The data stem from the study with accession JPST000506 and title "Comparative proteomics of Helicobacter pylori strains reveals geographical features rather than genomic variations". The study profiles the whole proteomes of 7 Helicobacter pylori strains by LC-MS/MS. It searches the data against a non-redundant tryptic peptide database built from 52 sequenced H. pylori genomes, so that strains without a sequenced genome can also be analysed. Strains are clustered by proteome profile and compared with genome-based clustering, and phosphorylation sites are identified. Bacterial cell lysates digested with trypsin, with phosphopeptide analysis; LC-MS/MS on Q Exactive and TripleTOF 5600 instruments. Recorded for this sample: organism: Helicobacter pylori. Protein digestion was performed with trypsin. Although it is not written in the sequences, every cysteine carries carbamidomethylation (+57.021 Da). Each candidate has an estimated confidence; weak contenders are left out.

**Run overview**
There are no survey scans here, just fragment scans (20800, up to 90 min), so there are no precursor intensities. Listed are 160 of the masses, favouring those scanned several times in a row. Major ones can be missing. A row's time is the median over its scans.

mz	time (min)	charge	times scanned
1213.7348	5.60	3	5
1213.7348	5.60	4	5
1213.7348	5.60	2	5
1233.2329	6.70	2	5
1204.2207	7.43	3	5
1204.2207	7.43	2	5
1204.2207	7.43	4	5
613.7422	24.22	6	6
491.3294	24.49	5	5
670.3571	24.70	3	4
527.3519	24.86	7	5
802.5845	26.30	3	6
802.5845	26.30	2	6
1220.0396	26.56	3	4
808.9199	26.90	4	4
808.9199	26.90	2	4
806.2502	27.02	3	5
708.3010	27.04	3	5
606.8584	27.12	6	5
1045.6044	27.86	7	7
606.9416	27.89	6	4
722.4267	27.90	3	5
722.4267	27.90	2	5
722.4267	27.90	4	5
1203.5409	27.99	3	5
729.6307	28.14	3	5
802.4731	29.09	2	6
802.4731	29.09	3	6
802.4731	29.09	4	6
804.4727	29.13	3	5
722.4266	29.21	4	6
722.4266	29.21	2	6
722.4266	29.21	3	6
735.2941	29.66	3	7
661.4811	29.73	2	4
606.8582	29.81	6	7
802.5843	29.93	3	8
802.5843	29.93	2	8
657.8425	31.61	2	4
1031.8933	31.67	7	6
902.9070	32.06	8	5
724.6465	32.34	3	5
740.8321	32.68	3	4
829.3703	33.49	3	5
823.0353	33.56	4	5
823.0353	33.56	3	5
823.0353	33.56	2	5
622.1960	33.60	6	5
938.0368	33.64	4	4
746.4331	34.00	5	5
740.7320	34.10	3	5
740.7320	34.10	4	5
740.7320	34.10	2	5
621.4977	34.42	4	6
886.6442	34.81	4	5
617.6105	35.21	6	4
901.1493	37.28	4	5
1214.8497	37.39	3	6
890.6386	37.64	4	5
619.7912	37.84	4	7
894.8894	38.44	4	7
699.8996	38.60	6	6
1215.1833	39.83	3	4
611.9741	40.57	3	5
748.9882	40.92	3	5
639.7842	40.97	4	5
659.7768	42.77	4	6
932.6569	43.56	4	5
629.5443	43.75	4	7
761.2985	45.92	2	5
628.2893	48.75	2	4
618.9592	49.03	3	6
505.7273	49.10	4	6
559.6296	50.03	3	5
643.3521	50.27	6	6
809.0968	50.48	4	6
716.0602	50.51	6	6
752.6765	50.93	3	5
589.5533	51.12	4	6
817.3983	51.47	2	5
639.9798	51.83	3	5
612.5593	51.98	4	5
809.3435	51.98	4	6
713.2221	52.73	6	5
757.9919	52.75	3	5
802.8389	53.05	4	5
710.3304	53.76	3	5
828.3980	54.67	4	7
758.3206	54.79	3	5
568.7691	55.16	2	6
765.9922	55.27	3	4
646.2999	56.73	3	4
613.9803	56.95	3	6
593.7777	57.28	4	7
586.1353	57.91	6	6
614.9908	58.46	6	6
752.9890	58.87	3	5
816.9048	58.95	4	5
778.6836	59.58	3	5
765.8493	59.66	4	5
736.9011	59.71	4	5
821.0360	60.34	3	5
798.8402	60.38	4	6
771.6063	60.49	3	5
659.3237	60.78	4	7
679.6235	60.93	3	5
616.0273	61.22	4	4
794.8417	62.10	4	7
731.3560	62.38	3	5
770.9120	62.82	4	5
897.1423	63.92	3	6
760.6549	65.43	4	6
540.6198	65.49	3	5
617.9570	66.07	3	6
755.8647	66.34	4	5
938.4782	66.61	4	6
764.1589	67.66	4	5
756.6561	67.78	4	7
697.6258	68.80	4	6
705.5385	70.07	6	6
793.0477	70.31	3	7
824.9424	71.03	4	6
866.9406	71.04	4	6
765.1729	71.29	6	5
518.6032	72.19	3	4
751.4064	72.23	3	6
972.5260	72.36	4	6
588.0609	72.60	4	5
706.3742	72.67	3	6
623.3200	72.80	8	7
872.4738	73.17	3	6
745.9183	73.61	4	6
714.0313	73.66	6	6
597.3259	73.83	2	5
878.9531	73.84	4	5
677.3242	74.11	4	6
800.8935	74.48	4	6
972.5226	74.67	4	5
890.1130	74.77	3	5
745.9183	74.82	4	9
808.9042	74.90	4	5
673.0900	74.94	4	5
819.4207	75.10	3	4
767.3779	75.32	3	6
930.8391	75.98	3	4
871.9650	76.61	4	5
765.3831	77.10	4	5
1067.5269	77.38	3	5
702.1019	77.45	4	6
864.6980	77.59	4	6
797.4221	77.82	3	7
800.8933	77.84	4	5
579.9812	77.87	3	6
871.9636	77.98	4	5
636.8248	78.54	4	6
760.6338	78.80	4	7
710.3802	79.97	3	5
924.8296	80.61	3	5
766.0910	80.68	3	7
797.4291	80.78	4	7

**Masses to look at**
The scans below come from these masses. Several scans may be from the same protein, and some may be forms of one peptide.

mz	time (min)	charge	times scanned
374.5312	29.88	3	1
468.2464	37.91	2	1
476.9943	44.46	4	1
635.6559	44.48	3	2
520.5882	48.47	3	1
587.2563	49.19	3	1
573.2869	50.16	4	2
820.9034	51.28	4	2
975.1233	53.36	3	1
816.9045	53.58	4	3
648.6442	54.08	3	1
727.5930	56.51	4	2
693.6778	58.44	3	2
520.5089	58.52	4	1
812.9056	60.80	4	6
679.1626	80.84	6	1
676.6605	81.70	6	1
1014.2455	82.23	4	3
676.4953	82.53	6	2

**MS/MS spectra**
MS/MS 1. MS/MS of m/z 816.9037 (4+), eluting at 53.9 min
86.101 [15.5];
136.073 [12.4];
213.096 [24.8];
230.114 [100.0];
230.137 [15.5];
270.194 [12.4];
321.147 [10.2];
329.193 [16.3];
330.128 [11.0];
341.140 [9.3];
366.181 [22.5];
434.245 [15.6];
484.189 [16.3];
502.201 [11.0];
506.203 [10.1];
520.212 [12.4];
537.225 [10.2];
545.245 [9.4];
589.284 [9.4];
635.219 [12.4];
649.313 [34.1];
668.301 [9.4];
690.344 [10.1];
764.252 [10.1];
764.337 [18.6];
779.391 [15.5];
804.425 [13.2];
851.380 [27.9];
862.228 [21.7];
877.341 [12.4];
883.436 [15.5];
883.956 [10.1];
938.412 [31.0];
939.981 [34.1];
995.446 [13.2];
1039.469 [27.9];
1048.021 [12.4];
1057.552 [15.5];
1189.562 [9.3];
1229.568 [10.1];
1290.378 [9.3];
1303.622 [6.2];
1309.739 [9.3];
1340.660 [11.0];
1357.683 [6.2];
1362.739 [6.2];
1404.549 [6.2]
Suggested sequence: IRPQTIAAEDTLHDM(ox)GIFSITSSDSQAMGR - 60%; anything else - 40%
Protein: Urease subunit beta (ureB, P69996), if the peptide is right
Interpreted peaks: b2 at 270.194; int LHD at 366.181; y5-17 at 545.245; b16(3+) at 589.284; y6 at 649.313; y7 at 764.337; y8 at 851.380; b16(2+) at 883.436; y9 at 938.412; b17(2+) at 939.981; y10 at 1039.469; b19-18(2+) at 1048.021; b12 at 1309.739

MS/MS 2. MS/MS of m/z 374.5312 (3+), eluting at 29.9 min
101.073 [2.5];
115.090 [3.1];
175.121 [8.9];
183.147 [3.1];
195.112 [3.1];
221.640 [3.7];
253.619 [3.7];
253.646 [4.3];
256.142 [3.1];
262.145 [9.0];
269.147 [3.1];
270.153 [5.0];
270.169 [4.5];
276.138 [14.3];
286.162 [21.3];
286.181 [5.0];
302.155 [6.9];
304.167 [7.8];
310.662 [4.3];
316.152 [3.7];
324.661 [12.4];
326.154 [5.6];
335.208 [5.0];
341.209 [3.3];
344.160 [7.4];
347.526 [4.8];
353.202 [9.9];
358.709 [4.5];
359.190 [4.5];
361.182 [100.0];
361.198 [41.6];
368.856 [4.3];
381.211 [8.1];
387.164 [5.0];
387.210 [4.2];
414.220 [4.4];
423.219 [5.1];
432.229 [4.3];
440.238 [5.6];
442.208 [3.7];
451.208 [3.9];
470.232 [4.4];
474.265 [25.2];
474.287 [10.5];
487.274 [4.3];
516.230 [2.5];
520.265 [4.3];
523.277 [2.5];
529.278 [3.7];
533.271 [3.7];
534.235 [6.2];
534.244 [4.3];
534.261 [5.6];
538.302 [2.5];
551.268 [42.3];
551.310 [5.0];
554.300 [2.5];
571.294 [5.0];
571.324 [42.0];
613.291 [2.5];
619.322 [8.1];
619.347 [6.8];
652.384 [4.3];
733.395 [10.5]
Suggested sequence: M(ox)KFQPLGER - 99%
Protein: Co-chaperonin GroES (groES, P0A0R3)
Interpreted peaks: imm Q at 101.073; y1 at 175.121; b2 at 276.138; y5(2+) at 286.162; y2 at 304.167; b5-17(2+) at 316.152; b5(2+) at 324.661; y3-17 at 344.160; y3 at 361.182; p-17(3+) at 368.856; b6(2+) at 381.211; y4 at 474.265; b4-17 at 534.235; b4 at 551.268; y5-17 at 554.300; y5 at 571.324

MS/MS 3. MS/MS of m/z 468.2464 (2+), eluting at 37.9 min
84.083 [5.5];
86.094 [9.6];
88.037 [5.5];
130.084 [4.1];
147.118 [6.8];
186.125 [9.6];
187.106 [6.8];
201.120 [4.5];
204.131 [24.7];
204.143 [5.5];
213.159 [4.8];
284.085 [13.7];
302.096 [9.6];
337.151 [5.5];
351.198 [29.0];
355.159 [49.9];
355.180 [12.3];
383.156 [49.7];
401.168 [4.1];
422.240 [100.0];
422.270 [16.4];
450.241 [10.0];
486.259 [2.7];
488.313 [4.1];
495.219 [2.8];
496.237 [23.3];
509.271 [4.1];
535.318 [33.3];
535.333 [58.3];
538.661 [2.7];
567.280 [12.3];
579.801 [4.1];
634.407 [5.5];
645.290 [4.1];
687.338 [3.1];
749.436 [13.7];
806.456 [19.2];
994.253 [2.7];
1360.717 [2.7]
Suggested sequence: EGDVIAFGK - 99%
Protein: Co-chaperonin GroES (groES, P0A0R3)
Interpreted peaks: imm L/I at 86.094; y1-17 at 130.084; y2-17 at 187.106; y2 at 204.131; int VI at 213.159; b3-18 at 284.085; b3 at 302.096; y3 at 351.198; b4-18 at 383.156; b4 at 401.168; y4 at 422.240; b5-18 at 496.237; y5 at 535.318; b6-18 at 567.280; y8 at 806.456

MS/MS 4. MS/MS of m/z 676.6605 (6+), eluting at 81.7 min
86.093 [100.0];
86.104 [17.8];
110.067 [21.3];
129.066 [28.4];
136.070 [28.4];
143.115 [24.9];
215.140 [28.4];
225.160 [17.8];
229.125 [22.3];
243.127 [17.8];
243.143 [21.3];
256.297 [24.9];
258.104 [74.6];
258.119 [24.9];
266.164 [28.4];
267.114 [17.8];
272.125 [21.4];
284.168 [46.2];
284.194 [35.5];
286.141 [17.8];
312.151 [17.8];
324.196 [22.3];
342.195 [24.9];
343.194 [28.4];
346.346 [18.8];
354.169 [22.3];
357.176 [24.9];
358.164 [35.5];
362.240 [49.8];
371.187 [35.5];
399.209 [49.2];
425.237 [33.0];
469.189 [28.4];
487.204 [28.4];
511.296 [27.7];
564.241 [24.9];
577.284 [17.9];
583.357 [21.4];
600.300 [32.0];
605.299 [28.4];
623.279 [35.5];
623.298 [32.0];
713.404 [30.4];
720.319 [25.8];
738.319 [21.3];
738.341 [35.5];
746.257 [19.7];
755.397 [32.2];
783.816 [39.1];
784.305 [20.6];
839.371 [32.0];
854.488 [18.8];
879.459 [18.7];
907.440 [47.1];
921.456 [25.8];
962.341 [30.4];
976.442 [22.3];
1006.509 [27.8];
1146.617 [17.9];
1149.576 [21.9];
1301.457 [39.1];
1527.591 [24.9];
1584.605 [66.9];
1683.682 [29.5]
Suggested sequence: GAEIVLDGVEYMVLELEDILGIVGSGSCCHTN(deam)SHDHK - 90%
Protein: a variant or close relative of Co-chaperonin GroES (groES, P0A0R3)
Interpreted peaks: b2 at 129.066; b3 at 258.104; y2-18 at 266.164; int DGV at 272.125; y2 at 284.168; int LDG at 286.141; y5(2+) at 312.151; int LED at 358.164; b4 at 371.187; y3 at 399.209; int ELED at 487.204; b6 at 583.357; y5 at 623.298; y6-18 at 720.319; y6 at 738.319; b8 at 755.397; y14-17(2+) at 784.305; y7 at 839.371; y8 at 976.442; y13 at 1527.591; y14 at 1584.605; y15 at 1683.682

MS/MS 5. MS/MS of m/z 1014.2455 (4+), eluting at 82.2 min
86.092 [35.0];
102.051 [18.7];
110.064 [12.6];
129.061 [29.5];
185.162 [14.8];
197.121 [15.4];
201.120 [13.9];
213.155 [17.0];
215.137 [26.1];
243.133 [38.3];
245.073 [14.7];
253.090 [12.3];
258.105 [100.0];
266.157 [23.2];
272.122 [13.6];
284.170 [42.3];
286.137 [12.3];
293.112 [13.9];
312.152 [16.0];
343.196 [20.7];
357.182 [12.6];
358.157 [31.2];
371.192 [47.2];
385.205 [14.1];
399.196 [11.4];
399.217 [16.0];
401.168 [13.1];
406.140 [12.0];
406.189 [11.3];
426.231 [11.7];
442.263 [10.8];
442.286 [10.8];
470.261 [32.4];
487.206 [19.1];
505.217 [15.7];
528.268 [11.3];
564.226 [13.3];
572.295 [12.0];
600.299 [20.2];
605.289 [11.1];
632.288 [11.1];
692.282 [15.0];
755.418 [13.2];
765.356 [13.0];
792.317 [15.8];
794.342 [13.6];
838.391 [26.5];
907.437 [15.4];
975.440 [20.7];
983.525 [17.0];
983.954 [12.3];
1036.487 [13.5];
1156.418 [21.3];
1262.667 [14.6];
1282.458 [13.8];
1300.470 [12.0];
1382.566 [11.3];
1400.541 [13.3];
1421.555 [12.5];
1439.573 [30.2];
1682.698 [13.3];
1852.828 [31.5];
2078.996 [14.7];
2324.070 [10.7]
Against scan 4, the neutral mass is about 0.97 Da lighter. The peaks in common include that scan's b3, b4, y2 and y5(2+). Moved by the same mass: scan 4's y7 to 838.391, y15 to 1682.698.
Suggested sequence: GAEIVLDGVEYMVLELEDILGIVGSGSCCHTNSHDHK - 90%
Protein: a variant or close relative of Co-chaperonin GroES (groES, P0A0R3)
Interpreted peaks: b3 at 258.105; int DGV at 272.122; y2 at 284.170; y5(2+) at 312.152; a4 at 343.196; b4 at 371.192; y3 at 399.196; int DGVE at 401.168; a5 at 442.263; b5 at 470.261; int ELED at 487.206; y5-18 at 605.289; y14(2+) at 792.317; y7 at 838.391; y8 at 975.440; y12-18 at 1421.555; y12 at 1439.573; y15 at 1682.698

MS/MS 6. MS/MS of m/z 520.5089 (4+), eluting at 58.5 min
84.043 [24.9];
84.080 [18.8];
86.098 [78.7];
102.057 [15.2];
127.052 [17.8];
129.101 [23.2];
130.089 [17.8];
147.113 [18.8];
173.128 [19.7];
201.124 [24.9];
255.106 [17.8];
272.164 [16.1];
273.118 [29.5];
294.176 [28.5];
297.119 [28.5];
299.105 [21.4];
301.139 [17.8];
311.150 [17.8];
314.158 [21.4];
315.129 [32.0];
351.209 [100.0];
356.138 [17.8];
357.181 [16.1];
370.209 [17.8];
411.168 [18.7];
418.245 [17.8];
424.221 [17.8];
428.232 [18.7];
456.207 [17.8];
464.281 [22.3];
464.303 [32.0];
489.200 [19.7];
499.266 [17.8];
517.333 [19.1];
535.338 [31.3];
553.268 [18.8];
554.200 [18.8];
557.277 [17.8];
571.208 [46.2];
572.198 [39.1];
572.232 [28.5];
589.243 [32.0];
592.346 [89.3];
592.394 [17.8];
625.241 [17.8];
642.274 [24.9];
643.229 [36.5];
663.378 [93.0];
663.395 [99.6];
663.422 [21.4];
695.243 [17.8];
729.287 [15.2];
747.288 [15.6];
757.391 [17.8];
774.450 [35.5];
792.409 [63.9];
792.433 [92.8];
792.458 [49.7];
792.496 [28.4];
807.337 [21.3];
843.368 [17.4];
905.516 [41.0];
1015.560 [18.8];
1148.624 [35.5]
Suggested sequence: GNTSNDASLADQIEAGAIGFK - 99%
Protein: a variant or close relative of Urease subunit beta (ureB, P69996)
Interpreted peaks: imm E-18 at 84.043; imm K-17 at 84.080; imm L/I at 86.098; y1-18 at 129.101; y1-17 at 130.089; y1 at 147.113; int SL-28 at 173.128; int SL at 201.124; b3-18 at 255.106; b3 at 273.118; y2 at 294.176; int ADQ at 315.129; y3 at 351.209; y4 at 464.281; b6-18 at 571.208; b6-17 at 572.198; y6 at 592.346; b7-17 at 643.229; y7 at 663.378; b8-18 at 729.287; b8 at 747.288; y8 at 792.433; y9 at 905.516; y10-18 at 1015.560

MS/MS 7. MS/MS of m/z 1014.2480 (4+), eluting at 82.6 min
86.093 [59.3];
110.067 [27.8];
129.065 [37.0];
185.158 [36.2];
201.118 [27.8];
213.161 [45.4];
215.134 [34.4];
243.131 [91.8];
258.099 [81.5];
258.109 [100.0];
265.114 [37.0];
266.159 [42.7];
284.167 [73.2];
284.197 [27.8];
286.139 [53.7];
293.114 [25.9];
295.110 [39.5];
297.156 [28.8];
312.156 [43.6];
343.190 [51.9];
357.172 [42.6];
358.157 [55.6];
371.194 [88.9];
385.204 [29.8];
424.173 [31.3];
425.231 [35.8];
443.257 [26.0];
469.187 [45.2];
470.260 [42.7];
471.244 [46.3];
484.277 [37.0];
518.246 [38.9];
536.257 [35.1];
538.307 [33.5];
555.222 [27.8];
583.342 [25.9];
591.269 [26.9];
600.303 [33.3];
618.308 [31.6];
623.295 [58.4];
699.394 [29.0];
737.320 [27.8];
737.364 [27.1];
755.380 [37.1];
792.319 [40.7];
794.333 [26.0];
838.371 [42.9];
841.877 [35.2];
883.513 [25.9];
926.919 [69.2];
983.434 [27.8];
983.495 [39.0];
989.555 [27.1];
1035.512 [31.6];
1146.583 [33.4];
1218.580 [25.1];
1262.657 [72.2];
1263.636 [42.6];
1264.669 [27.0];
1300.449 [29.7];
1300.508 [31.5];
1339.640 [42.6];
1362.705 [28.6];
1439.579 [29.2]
Same precursor as scan 5 and at about the same time. The peaks in common include scan 5's b3, b4, b5, y2, y12 and y14(2+).
Suggested sequence: GAEIVLDGVEYMVLELEDILGIVGSGSCCHTNSHDHK - 90%
Protein: a variant or close relative of Co-chaperonin GroES (groES, P0A0R3)
Interpreted peaks: b2 at 129.065; b3 at 258.109; y2-18 at 266.159; y2 at 284.167; int ILG at 284.197; int LDG at 286.139; int LED at 358.157; b4 at 371.194; int VLDG at 385.204; b5 at 470.260; int LEDI at 471.244; y4-18 at 518.246; y4 at 536.257; b6 at 583.342; y5 at 623.295; y6 at 737.320; b8 at 755.380; y14(2+) at 792.319; y7 at 838.371; y18(2+) at 983.434; b10 at 983.495; b11 at 1146.583; y24(2+) at 1339.640; y12 at 1439.579

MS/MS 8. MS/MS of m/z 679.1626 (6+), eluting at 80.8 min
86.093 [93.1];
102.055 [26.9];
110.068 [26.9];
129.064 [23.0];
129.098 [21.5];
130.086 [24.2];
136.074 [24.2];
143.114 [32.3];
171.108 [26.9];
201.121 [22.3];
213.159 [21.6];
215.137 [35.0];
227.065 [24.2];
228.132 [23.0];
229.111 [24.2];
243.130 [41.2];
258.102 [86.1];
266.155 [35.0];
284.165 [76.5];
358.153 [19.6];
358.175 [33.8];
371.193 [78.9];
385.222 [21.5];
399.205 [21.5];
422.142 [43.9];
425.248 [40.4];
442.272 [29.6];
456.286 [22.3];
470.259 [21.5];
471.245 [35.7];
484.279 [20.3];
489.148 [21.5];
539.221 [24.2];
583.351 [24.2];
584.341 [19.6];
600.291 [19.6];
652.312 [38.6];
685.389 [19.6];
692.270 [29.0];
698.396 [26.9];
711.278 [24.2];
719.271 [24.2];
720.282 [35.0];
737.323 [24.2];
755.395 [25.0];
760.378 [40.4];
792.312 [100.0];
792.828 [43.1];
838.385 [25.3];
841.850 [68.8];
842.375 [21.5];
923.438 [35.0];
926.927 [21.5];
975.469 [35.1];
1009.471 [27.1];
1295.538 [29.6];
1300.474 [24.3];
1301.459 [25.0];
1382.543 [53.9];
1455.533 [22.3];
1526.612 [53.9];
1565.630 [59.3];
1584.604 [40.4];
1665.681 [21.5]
Relative to scan 7, this peptide measures about 15.97 Da heavier. Shared peaks include that scan's b2, b4, b5, b6, b8, y6, y7 and y14(2+).
Suggested sequence: GAEIVLDGVEYM(ox)VLELEDILGIVGSGSCCHTNSHDHK - 90%
Protein: a variant or close relative of Co-chaperonin GroES (groES, P0A0R3)
Interpreted peaks: imm E at 102.055; imm H at 110.068; b2 at 129.064; y1-17 at 130.086; imm Y at 136.074; b4 at 371.193; y3 at 399.205; a5 at 442.272; b5 at 470.259; int LEDI at 471.245; int VEYM(ox) at 539.221; b6 at 583.351; y12-18(2+) at 711.278; y12(2+) at 720.282; y6 at 737.323; b8 at 755.395; y14(2+) at 792.312; y7 at 838.385; y15(2+) at 841.850; y26(3+) at 975.469; y11 at 1382.543; y13 at 1526.612; y14-18 at 1565.630; y15-17 at 1665.681

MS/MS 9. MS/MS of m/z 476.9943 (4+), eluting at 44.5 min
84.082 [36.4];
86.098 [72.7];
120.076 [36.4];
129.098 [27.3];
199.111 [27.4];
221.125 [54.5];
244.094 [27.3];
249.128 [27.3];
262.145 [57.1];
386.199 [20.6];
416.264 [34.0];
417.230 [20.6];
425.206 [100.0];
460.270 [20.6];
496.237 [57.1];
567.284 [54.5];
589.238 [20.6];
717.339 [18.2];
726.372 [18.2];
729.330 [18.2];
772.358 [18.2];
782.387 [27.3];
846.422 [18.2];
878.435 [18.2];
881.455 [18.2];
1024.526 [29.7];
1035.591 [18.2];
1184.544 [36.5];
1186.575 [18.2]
Suggested sequence: AKYDANITFVSQAAYDK - 90%
Protein: Urease subunit beta (ureB, P69996)
Interpreted peaks: imm K-17 at 84.082; imm L/I at 86.098; y2 at 262.145; y3 at 425.206; y4 at 496.237; y5 at 567.284; y7 at 782.387; y8 at 881.455; b9 at 1024.526

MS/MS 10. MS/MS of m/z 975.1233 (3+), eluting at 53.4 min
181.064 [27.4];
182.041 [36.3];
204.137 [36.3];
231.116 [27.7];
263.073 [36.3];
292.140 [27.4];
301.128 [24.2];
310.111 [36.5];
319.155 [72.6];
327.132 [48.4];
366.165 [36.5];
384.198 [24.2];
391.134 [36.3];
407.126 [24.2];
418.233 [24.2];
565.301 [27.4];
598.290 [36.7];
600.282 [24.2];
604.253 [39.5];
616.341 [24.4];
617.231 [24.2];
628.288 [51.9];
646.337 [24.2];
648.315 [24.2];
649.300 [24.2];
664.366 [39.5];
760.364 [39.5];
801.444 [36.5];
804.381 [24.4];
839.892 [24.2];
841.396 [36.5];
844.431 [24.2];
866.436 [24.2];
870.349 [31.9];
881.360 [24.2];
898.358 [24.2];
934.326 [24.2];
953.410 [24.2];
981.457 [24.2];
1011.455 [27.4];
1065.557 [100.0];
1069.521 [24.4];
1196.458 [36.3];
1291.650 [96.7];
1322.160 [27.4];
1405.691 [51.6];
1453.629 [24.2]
Suggested sequence: DM(ox)QFNDTTAHIEVNPETYHVFVDGK - 90%
Protein: Urease subunit beta (ureB, P69996)
Interpreted peaks: y2 at 204.137; b2 at 263.073; b3-64 at 327.132; b3 at 391.134; y4 at 418.233; y5 at 565.301; y11(2+) at 646.337; y6 at 664.366; y7 at 801.444; y9 at 1065.557; y11 at 1291.650; y23-18(2+) at 1322.160; y12 at 1405.691

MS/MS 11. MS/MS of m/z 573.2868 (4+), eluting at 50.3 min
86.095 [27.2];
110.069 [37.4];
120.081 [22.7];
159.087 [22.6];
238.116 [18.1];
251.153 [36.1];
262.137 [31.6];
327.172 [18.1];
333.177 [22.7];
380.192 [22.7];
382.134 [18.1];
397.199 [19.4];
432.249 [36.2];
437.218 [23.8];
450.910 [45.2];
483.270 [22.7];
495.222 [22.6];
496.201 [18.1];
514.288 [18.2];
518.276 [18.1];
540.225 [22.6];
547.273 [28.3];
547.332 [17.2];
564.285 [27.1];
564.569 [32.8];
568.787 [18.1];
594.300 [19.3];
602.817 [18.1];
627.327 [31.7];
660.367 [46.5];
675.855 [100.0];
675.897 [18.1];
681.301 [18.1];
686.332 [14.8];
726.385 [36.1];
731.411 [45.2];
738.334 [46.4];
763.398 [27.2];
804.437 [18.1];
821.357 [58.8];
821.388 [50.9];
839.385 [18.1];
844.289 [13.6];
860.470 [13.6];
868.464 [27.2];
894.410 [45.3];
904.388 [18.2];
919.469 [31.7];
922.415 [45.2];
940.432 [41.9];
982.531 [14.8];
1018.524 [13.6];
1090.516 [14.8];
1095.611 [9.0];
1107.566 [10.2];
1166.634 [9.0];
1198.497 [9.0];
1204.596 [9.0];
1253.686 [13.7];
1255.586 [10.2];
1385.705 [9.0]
Suggested sequence: IHEDWGTTPSAINHALDVADK - 99%
Protein: Urease subunit beta (ureB, P69996)
Interpreted peaks: imm L/I at 86.095; imm H at 110.069; b2 at 251.153; y2 at 262.137; y3 at 333.177; b3 at 380.192; y4 at 432.249; int HALD at 437.218; y13(3+) at 450.910; b4 at 495.222; y15(3+) at 518.276; y5 at 547.273; p-18(4+) at 568.787; y12(2+) at 627.327; y6 at 660.367; y13(2+) at 675.855; b5 at 681.301; y14(2+) at 726.385; y7 at 731.411; b6 at 738.334; b7-18 at 821.357; b7 at 839.385; y8 at 868.464; b8-18 at 922.415; b8 at 940.432; y10 at 1095.611; y11 at 1166.634

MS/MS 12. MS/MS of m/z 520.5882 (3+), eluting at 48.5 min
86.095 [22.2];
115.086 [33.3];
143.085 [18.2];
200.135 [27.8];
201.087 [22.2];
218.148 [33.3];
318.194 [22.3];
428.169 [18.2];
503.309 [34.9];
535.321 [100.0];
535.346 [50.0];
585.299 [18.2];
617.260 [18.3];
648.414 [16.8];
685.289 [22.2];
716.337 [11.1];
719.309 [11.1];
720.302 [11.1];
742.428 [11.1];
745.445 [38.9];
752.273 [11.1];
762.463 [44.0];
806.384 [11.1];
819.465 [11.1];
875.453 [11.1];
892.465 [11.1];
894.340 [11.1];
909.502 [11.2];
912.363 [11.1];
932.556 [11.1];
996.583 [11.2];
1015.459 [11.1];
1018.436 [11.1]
Suggested sequence: AAEEYSM(ox)NLGFLAK - 90%
Protein: Urease subunit beta (ureB, P69996)
Interpreted peaks: imm L/I at 86.095; a2 at 115.086; b2 at 143.085; y2 at 218.148; y5 at 535.321; y6 at 648.414; y7-17 at 745.445; y7 at 762.463; y8-17 at 892.465; b8-18 at 894.340; y8 at 909.502; b8 at 912.363

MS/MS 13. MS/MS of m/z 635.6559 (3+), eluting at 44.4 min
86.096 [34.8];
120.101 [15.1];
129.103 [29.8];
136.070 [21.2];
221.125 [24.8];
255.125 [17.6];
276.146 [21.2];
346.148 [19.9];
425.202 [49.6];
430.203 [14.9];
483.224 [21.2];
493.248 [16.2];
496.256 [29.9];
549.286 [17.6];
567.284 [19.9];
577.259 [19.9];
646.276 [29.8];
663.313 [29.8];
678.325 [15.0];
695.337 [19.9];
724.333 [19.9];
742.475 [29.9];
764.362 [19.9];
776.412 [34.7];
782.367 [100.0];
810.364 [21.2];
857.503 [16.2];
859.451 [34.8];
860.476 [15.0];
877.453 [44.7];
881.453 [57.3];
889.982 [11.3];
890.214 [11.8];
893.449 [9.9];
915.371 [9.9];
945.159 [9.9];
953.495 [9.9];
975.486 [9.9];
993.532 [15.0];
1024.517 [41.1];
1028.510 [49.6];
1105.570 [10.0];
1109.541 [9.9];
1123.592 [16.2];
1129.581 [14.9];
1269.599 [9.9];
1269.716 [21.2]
Same neutral mass as scan 9, at another charge and at about the same time. Shared peaks include that scan's b9, y3, y5 and y8.
Suggested sequence: AKYDANITFVSQAAYDK - 90%
Protein: Urease subunit beta (ureB, P69996)
Interpreted peaks: imm L/I at 86.096; y1-18 at 129.103; y3 at 425.202; y5 at 567.284; b6-17 at 646.276; b6 at 663.313; y6-17 at 678.325; y6 at 695.337; y7-18 at 764.362; b7 at 776.412; y7 at 782.367; b8-18 at 859.451; b8 at 877.453; y8 at 881.453; b9 at 1024.517; y9 at 1028.510; b10-18 at 1105.570; b10 at 1123.592; y10 at 1129.581

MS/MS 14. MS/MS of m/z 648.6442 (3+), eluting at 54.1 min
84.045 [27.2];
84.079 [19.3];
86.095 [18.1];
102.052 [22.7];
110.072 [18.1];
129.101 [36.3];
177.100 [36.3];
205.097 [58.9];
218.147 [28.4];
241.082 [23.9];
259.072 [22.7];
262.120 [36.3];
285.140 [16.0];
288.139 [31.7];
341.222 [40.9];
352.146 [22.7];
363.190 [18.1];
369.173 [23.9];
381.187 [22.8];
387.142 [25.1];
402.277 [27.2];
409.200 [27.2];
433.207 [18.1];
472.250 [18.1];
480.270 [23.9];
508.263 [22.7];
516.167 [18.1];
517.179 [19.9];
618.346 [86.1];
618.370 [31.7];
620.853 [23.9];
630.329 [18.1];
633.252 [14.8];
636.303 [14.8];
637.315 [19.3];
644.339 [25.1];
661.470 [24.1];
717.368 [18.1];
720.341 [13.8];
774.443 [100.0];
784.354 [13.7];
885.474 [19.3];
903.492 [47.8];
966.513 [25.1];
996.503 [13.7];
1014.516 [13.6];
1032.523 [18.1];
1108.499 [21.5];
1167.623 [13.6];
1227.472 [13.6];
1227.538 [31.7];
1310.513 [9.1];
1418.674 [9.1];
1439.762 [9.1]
Suggested sequence: GFGFVEM(ox)QEEGVSEAIAK - 99%
Protein: RNA-binding protein (HG562_02800, A0A083YF93)
Interpreted peaks: imm E-18 at 84.045; imm L/I at 86.095; a2 at 177.100; b2 at 205.097; y2 at 218.147; b3 at 262.120; y4 at 402.277; b5 at 508.263; y6 at 618.346; b7-64 at 720.341; y8 at 774.443; y9-18 at 885.474; y9 at 903.492; y10-18 at 1014.516; y10 at 1032.523; y13-18 at 1418.674

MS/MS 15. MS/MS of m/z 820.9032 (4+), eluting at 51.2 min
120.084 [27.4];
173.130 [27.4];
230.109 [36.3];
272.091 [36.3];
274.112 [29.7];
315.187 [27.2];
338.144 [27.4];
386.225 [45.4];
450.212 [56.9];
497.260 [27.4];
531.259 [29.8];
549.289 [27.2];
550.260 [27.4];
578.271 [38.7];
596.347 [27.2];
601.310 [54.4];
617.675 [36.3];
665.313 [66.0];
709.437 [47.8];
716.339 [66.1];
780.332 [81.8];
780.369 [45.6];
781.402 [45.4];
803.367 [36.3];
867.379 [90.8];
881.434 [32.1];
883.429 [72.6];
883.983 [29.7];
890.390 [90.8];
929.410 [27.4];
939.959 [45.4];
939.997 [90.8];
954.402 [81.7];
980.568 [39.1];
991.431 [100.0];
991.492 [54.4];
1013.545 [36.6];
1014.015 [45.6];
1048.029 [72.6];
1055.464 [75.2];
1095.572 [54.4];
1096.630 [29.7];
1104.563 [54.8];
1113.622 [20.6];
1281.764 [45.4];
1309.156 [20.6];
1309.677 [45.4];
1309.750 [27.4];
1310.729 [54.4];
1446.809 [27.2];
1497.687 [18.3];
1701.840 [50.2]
Suggested sequence: IRPQTIAAEDTLHDM(ox)GIFSITSSDSQAM(ox)GR - 90%
Protein: Urease subunit beta (ureB, P69996)
Interpreted peaks: y4 at 450.212; y5 at 578.271; b5 at 596.347; y6 at 665.313; b6 at 709.437; y7 at 780.332; b14(2+) at 781.402; y8-64 at 803.367; y8 at 867.379; b16(2+) at 883.429; y9-64 at 890.390; y26(3+) at 929.410; b17(2+) at 939.959; y9 at 954.402; b9 at 980.568; b19-18(2+) at 1048.029; b10 at 1095.572; b20-18(2+) at 1104.563; y14-18 at 1497.687

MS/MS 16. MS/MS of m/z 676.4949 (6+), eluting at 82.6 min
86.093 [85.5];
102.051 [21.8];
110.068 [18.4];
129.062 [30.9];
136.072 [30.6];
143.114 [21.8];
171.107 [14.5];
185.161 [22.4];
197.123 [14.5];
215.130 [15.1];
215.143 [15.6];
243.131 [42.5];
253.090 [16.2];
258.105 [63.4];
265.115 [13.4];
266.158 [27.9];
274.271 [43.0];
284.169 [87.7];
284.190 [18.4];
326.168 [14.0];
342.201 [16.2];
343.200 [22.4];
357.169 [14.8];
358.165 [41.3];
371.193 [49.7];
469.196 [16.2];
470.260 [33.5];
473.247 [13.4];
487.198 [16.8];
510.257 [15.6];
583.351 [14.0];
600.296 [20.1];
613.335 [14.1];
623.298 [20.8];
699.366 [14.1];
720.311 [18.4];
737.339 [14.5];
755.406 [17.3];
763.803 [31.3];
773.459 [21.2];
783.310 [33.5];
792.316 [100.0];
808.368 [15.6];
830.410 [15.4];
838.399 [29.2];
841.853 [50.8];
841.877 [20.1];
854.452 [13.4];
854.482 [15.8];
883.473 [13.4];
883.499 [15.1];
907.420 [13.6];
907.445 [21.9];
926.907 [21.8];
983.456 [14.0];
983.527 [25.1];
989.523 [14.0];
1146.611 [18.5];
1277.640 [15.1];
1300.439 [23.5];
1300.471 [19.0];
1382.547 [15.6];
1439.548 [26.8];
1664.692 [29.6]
The same neutral mass as scan 5, in a different charge state and at about the same time. Shared peaks include that scan's b3, b4, b5, y2, y7, y12 and y14(2+).
Suggested sequence: GAEIVLDGVEYMVLELEDILGIVGSGSCCHTNSHDHK - 90%
Protein: a variant or close relative of Co-chaperonin GroES (groES, P0A0R3)
Interpreted peaks: b3 at 258.105; y2 at 284.169; a4 at 343.200; int LED at 358.165; b4 at 371.193; b5 at 470.260; int MVLE at 473.247; b6 at 583.351; y5 at 623.298; y6-17 at 720.311; y6 at 737.339; b8 at 755.406; y13(2+) at 763.803; y14-18(2+) at 783.310; y14(2+) at 792.316; y7 at 838.399; y15(2+) at 841.853; b9 at 854.452; y17(2+) at 926.907; y18(2+) at 983.456; b10 at 983.527; b12 at 1277.640; y11 at 1382.547; y12 at 1439.548; y15-18 at 1664.692

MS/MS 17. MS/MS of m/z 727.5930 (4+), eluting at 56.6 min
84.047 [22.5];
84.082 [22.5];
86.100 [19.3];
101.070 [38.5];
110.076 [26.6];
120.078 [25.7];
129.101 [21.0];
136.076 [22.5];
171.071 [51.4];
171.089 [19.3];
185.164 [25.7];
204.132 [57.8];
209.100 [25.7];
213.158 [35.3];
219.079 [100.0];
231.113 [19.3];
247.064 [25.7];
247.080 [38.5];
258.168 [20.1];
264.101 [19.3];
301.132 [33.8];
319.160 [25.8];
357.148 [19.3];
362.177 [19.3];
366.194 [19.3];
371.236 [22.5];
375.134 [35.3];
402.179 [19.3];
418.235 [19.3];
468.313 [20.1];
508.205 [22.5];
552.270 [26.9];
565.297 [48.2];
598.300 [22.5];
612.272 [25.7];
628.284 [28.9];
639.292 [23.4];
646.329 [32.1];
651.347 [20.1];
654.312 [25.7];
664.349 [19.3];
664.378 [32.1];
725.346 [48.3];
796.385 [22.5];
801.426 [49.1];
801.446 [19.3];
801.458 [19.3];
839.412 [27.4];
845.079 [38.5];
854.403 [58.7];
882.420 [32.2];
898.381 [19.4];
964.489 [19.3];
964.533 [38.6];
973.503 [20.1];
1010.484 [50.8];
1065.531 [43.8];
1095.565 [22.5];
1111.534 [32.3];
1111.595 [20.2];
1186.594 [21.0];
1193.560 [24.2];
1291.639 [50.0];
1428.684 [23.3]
Against scan 10, this peptide measures about 16.01 Da lighter. The peaks in common include scan 10's y2, y4, y5, y6, y7, y11 and y11(2+). Shifted by that mass: that scan's b3 to 375.134.
Suggested sequence: DMQFNDTTAHIEVNPETYHVFVDGK - 90%
Protein: Urease subunit beta (ureB, P69996)
Interpreted peaks: imm K-17 at 84.082; imm Q at 101.070; imm F at 120.078; y1-18 at 129.101; imm Y at 136.076; y2 at 204.132; a2 at 219.079; y3 at 319.160; b3 at 375.134; int TYH at 402.179; y4 at 418.235; y5 at 565.297; y11(2+) at 646.329; y6 at 664.378; y7 at 801.426; y22(3+) at 845.079; y8 at 964.489; y9 at 1065.531; y21(2+) at 1193.560; y11 at 1291.639
Probably co-isolated: LVAAINAVTSETGVEAYTDQK (3+), giving b2 at 213.158; y5 at 654.312; y6 at 725.346; y9 at 1010.484; y10 at 1111.534

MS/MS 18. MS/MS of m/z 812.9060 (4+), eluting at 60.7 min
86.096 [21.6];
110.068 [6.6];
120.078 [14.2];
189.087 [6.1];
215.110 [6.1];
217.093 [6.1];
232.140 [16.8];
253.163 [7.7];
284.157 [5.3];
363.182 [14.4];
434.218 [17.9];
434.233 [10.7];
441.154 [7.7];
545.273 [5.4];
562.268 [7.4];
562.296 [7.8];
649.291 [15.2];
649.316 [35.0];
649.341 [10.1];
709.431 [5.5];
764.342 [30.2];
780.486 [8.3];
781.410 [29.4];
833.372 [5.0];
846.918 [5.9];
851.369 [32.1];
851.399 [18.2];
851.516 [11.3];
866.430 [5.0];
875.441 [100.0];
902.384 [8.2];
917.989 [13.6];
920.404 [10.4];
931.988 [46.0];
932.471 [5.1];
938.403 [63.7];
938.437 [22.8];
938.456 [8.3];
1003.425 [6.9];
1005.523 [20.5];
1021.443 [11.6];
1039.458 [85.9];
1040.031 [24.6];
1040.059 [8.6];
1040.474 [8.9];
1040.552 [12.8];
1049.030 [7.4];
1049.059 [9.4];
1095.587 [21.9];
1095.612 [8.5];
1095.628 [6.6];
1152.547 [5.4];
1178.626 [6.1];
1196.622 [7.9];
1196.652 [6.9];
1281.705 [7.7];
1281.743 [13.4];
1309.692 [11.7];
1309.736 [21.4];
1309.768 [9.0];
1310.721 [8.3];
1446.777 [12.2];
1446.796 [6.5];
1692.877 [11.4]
Against scan 15, this peptide measures about 31.99 Da lighter. Recurring here: that scan's b6, b10 and b14(2+).
Suggested sequence: IRPQTIAAEDTLHDMGIFSITSSDSQAMGR - 99%
Protein: Urease subunit beta (ureB, P69996)
Interpreted peaks: imm L/I at 86.096; imm F at 120.078; int TS at 189.087; y2-17 at 215.110; y2 at 232.140; b2-17 at 253.163; y3 at 363.182; y4 at 434.218; y5 at 562.268; y6 at 649.316; b6 at 709.431; y7 at 764.342; b7 at 780.486; b14(2+) at 781.410; y8-18 at 833.372; b15(2+) at 846.918; y8 at 851.369; b8 at 851.516; b16-18(2+) at 866.430; b16(2+) at 875.441; y9-18 at 920.404; b17(2+) at 931.988; y9 at 938.403; b18(2+) at 1005.523; y10-18 at 1021.443; y10 at 1039.458; b19-18(2+) at 1040.031; b19(2+) at 1049.030; b10 at 1095.587; y11 at 1152.547; b11-18 at 1178.626; b11 at 1196.622; b12 at 1309.692; b13 at 1446.777; b15 at 1692.877

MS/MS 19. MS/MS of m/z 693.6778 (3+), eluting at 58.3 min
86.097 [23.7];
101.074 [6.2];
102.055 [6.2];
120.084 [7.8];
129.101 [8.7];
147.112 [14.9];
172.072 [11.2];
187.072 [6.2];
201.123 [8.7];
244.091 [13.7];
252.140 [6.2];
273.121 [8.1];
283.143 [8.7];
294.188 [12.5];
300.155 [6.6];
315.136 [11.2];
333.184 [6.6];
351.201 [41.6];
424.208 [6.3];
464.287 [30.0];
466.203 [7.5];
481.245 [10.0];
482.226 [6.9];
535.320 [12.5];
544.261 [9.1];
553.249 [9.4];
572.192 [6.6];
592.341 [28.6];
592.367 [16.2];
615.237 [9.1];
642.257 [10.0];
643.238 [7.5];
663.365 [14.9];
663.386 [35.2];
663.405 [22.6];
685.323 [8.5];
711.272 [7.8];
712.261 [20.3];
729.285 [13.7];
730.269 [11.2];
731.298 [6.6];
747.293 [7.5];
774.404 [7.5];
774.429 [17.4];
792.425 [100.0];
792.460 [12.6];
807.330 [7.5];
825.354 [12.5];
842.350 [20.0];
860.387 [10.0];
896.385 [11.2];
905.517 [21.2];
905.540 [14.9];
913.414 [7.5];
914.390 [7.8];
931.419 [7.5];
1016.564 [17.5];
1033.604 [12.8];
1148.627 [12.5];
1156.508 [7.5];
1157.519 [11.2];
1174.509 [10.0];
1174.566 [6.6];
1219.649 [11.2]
The same neutral mass as scan 6, in a different charge state and at about the same time. Recurring here: scan 6's b8, y1, y3, y4, y6, y7, y8 and y9.
Suggested sequence: GNTSNDASLADQIEAGAIGFK - 99%
Protein: a variant or close relative of Urease subunit beta (ureB, P69996)
Interpreted peaks: imm L/I at 86.097; imm E at 102.055; y1 at 147.112; b2 at 172.072; int DA at 187.072; int SL at 201.123; b3 at 273.121; int LAD at 300.155; y3 at 351.201; y4 at 464.287; y5 at 535.320; b6-17 at 572.192; y6 at 592.341; b7-18 at 642.257; b7-17 at 643.238; y7 at 663.386; b8-18 at 729.285; b8-17 at 730.269; b8 at 747.293; y8-18 at 774.404; y8 at 792.425; b9-18 at 842.350; b9 at 860.387; y9 at 905.517; b10-18 at 913.414; b10-17 at 914.390; b10 at 931.419; b12-18 at 1156.508; b12 at 1174.509; y12 at 1219.649

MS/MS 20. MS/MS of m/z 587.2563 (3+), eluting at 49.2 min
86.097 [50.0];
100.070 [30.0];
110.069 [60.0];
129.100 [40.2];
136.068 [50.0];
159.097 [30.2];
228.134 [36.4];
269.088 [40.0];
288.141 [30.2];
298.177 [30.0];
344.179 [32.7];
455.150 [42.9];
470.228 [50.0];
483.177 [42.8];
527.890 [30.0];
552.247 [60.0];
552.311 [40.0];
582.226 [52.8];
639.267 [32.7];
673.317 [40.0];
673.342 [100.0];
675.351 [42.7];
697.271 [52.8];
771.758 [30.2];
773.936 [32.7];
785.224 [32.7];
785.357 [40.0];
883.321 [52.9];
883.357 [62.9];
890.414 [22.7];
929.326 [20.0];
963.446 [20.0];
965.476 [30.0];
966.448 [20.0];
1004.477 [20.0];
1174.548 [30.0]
Suggested sequence: unknown

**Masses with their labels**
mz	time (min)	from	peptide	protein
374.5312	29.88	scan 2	M(ox)KFQPLGER	groES
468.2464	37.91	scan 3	EGDVIAFGK	groES
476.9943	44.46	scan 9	AKYDANITFVSQAAYDK	ureB
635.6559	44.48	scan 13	AKYDANITFVSQAAYDK	ureB
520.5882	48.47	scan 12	AAEEYSM(ox)NLGFLAK	ureB
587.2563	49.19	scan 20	unknown	-
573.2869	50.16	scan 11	IHEDWGTTPSAINHALDVADK	ureB
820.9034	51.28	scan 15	IRPQTIAAEDTLHDM(ox)GIFSITSSDSQAM(ox)GR	ureB
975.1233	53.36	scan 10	DM(ox)QFNDTTAHIEVNPETYHVFVDGK	ureB
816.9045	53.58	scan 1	IRPQTIAAEDTLHDM(ox)GIFSITSSDSQAMGR (uncertain)	ureB, if the peptide is right
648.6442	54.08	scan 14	GFGFVEM(ox)QEEGVSEAIAK	RNA-binding protein (A0A083YF93)
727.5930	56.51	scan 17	DMQFNDTTAHIEVNPETYHVFVDGK	ureB
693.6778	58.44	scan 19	GNTSNDASLADQIEAGAIGFK	a variant or close relative of ureB
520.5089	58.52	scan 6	GNTSNDASLADQIEAGAIGFK	a variant or close relative of ureB
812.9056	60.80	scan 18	IRPQTIAAEDTLHDMGIFSITSSDSQAMGR	ureB
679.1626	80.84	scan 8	GAEIVLDGVEYM(ox)VLELEDILGIVGSGSCCHTNSHDHK	a variant or close relative of groES
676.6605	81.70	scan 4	GAEIVLDGVEYMVLELEDILGIVGSGSCCHTN(deam)SHDHK	a variant or close relative of groES
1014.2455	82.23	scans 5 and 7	GAEIVLDGVEYMVLELEDILGIVGSGSCCHTNSHDHK	a variant or close relative of groES
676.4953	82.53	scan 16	GAEIVLDGVEYMVLELEDILGIVGSGSCCHTNSHDHK	a variant or close relative of groES

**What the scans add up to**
- Scans 2, 3, 4, 5, 7, 8 and 16: 3 peptides of Co-chaperonin GroES (groES, P0A0R3) or of its close relatives.
- Scans 6, 9, 10, 11, 12, 13, 15, 17, 18 and 19: 6 peptides of Urease subunit beta (ureB, P69996) or of its close relatives. Scan 1 may belong here too.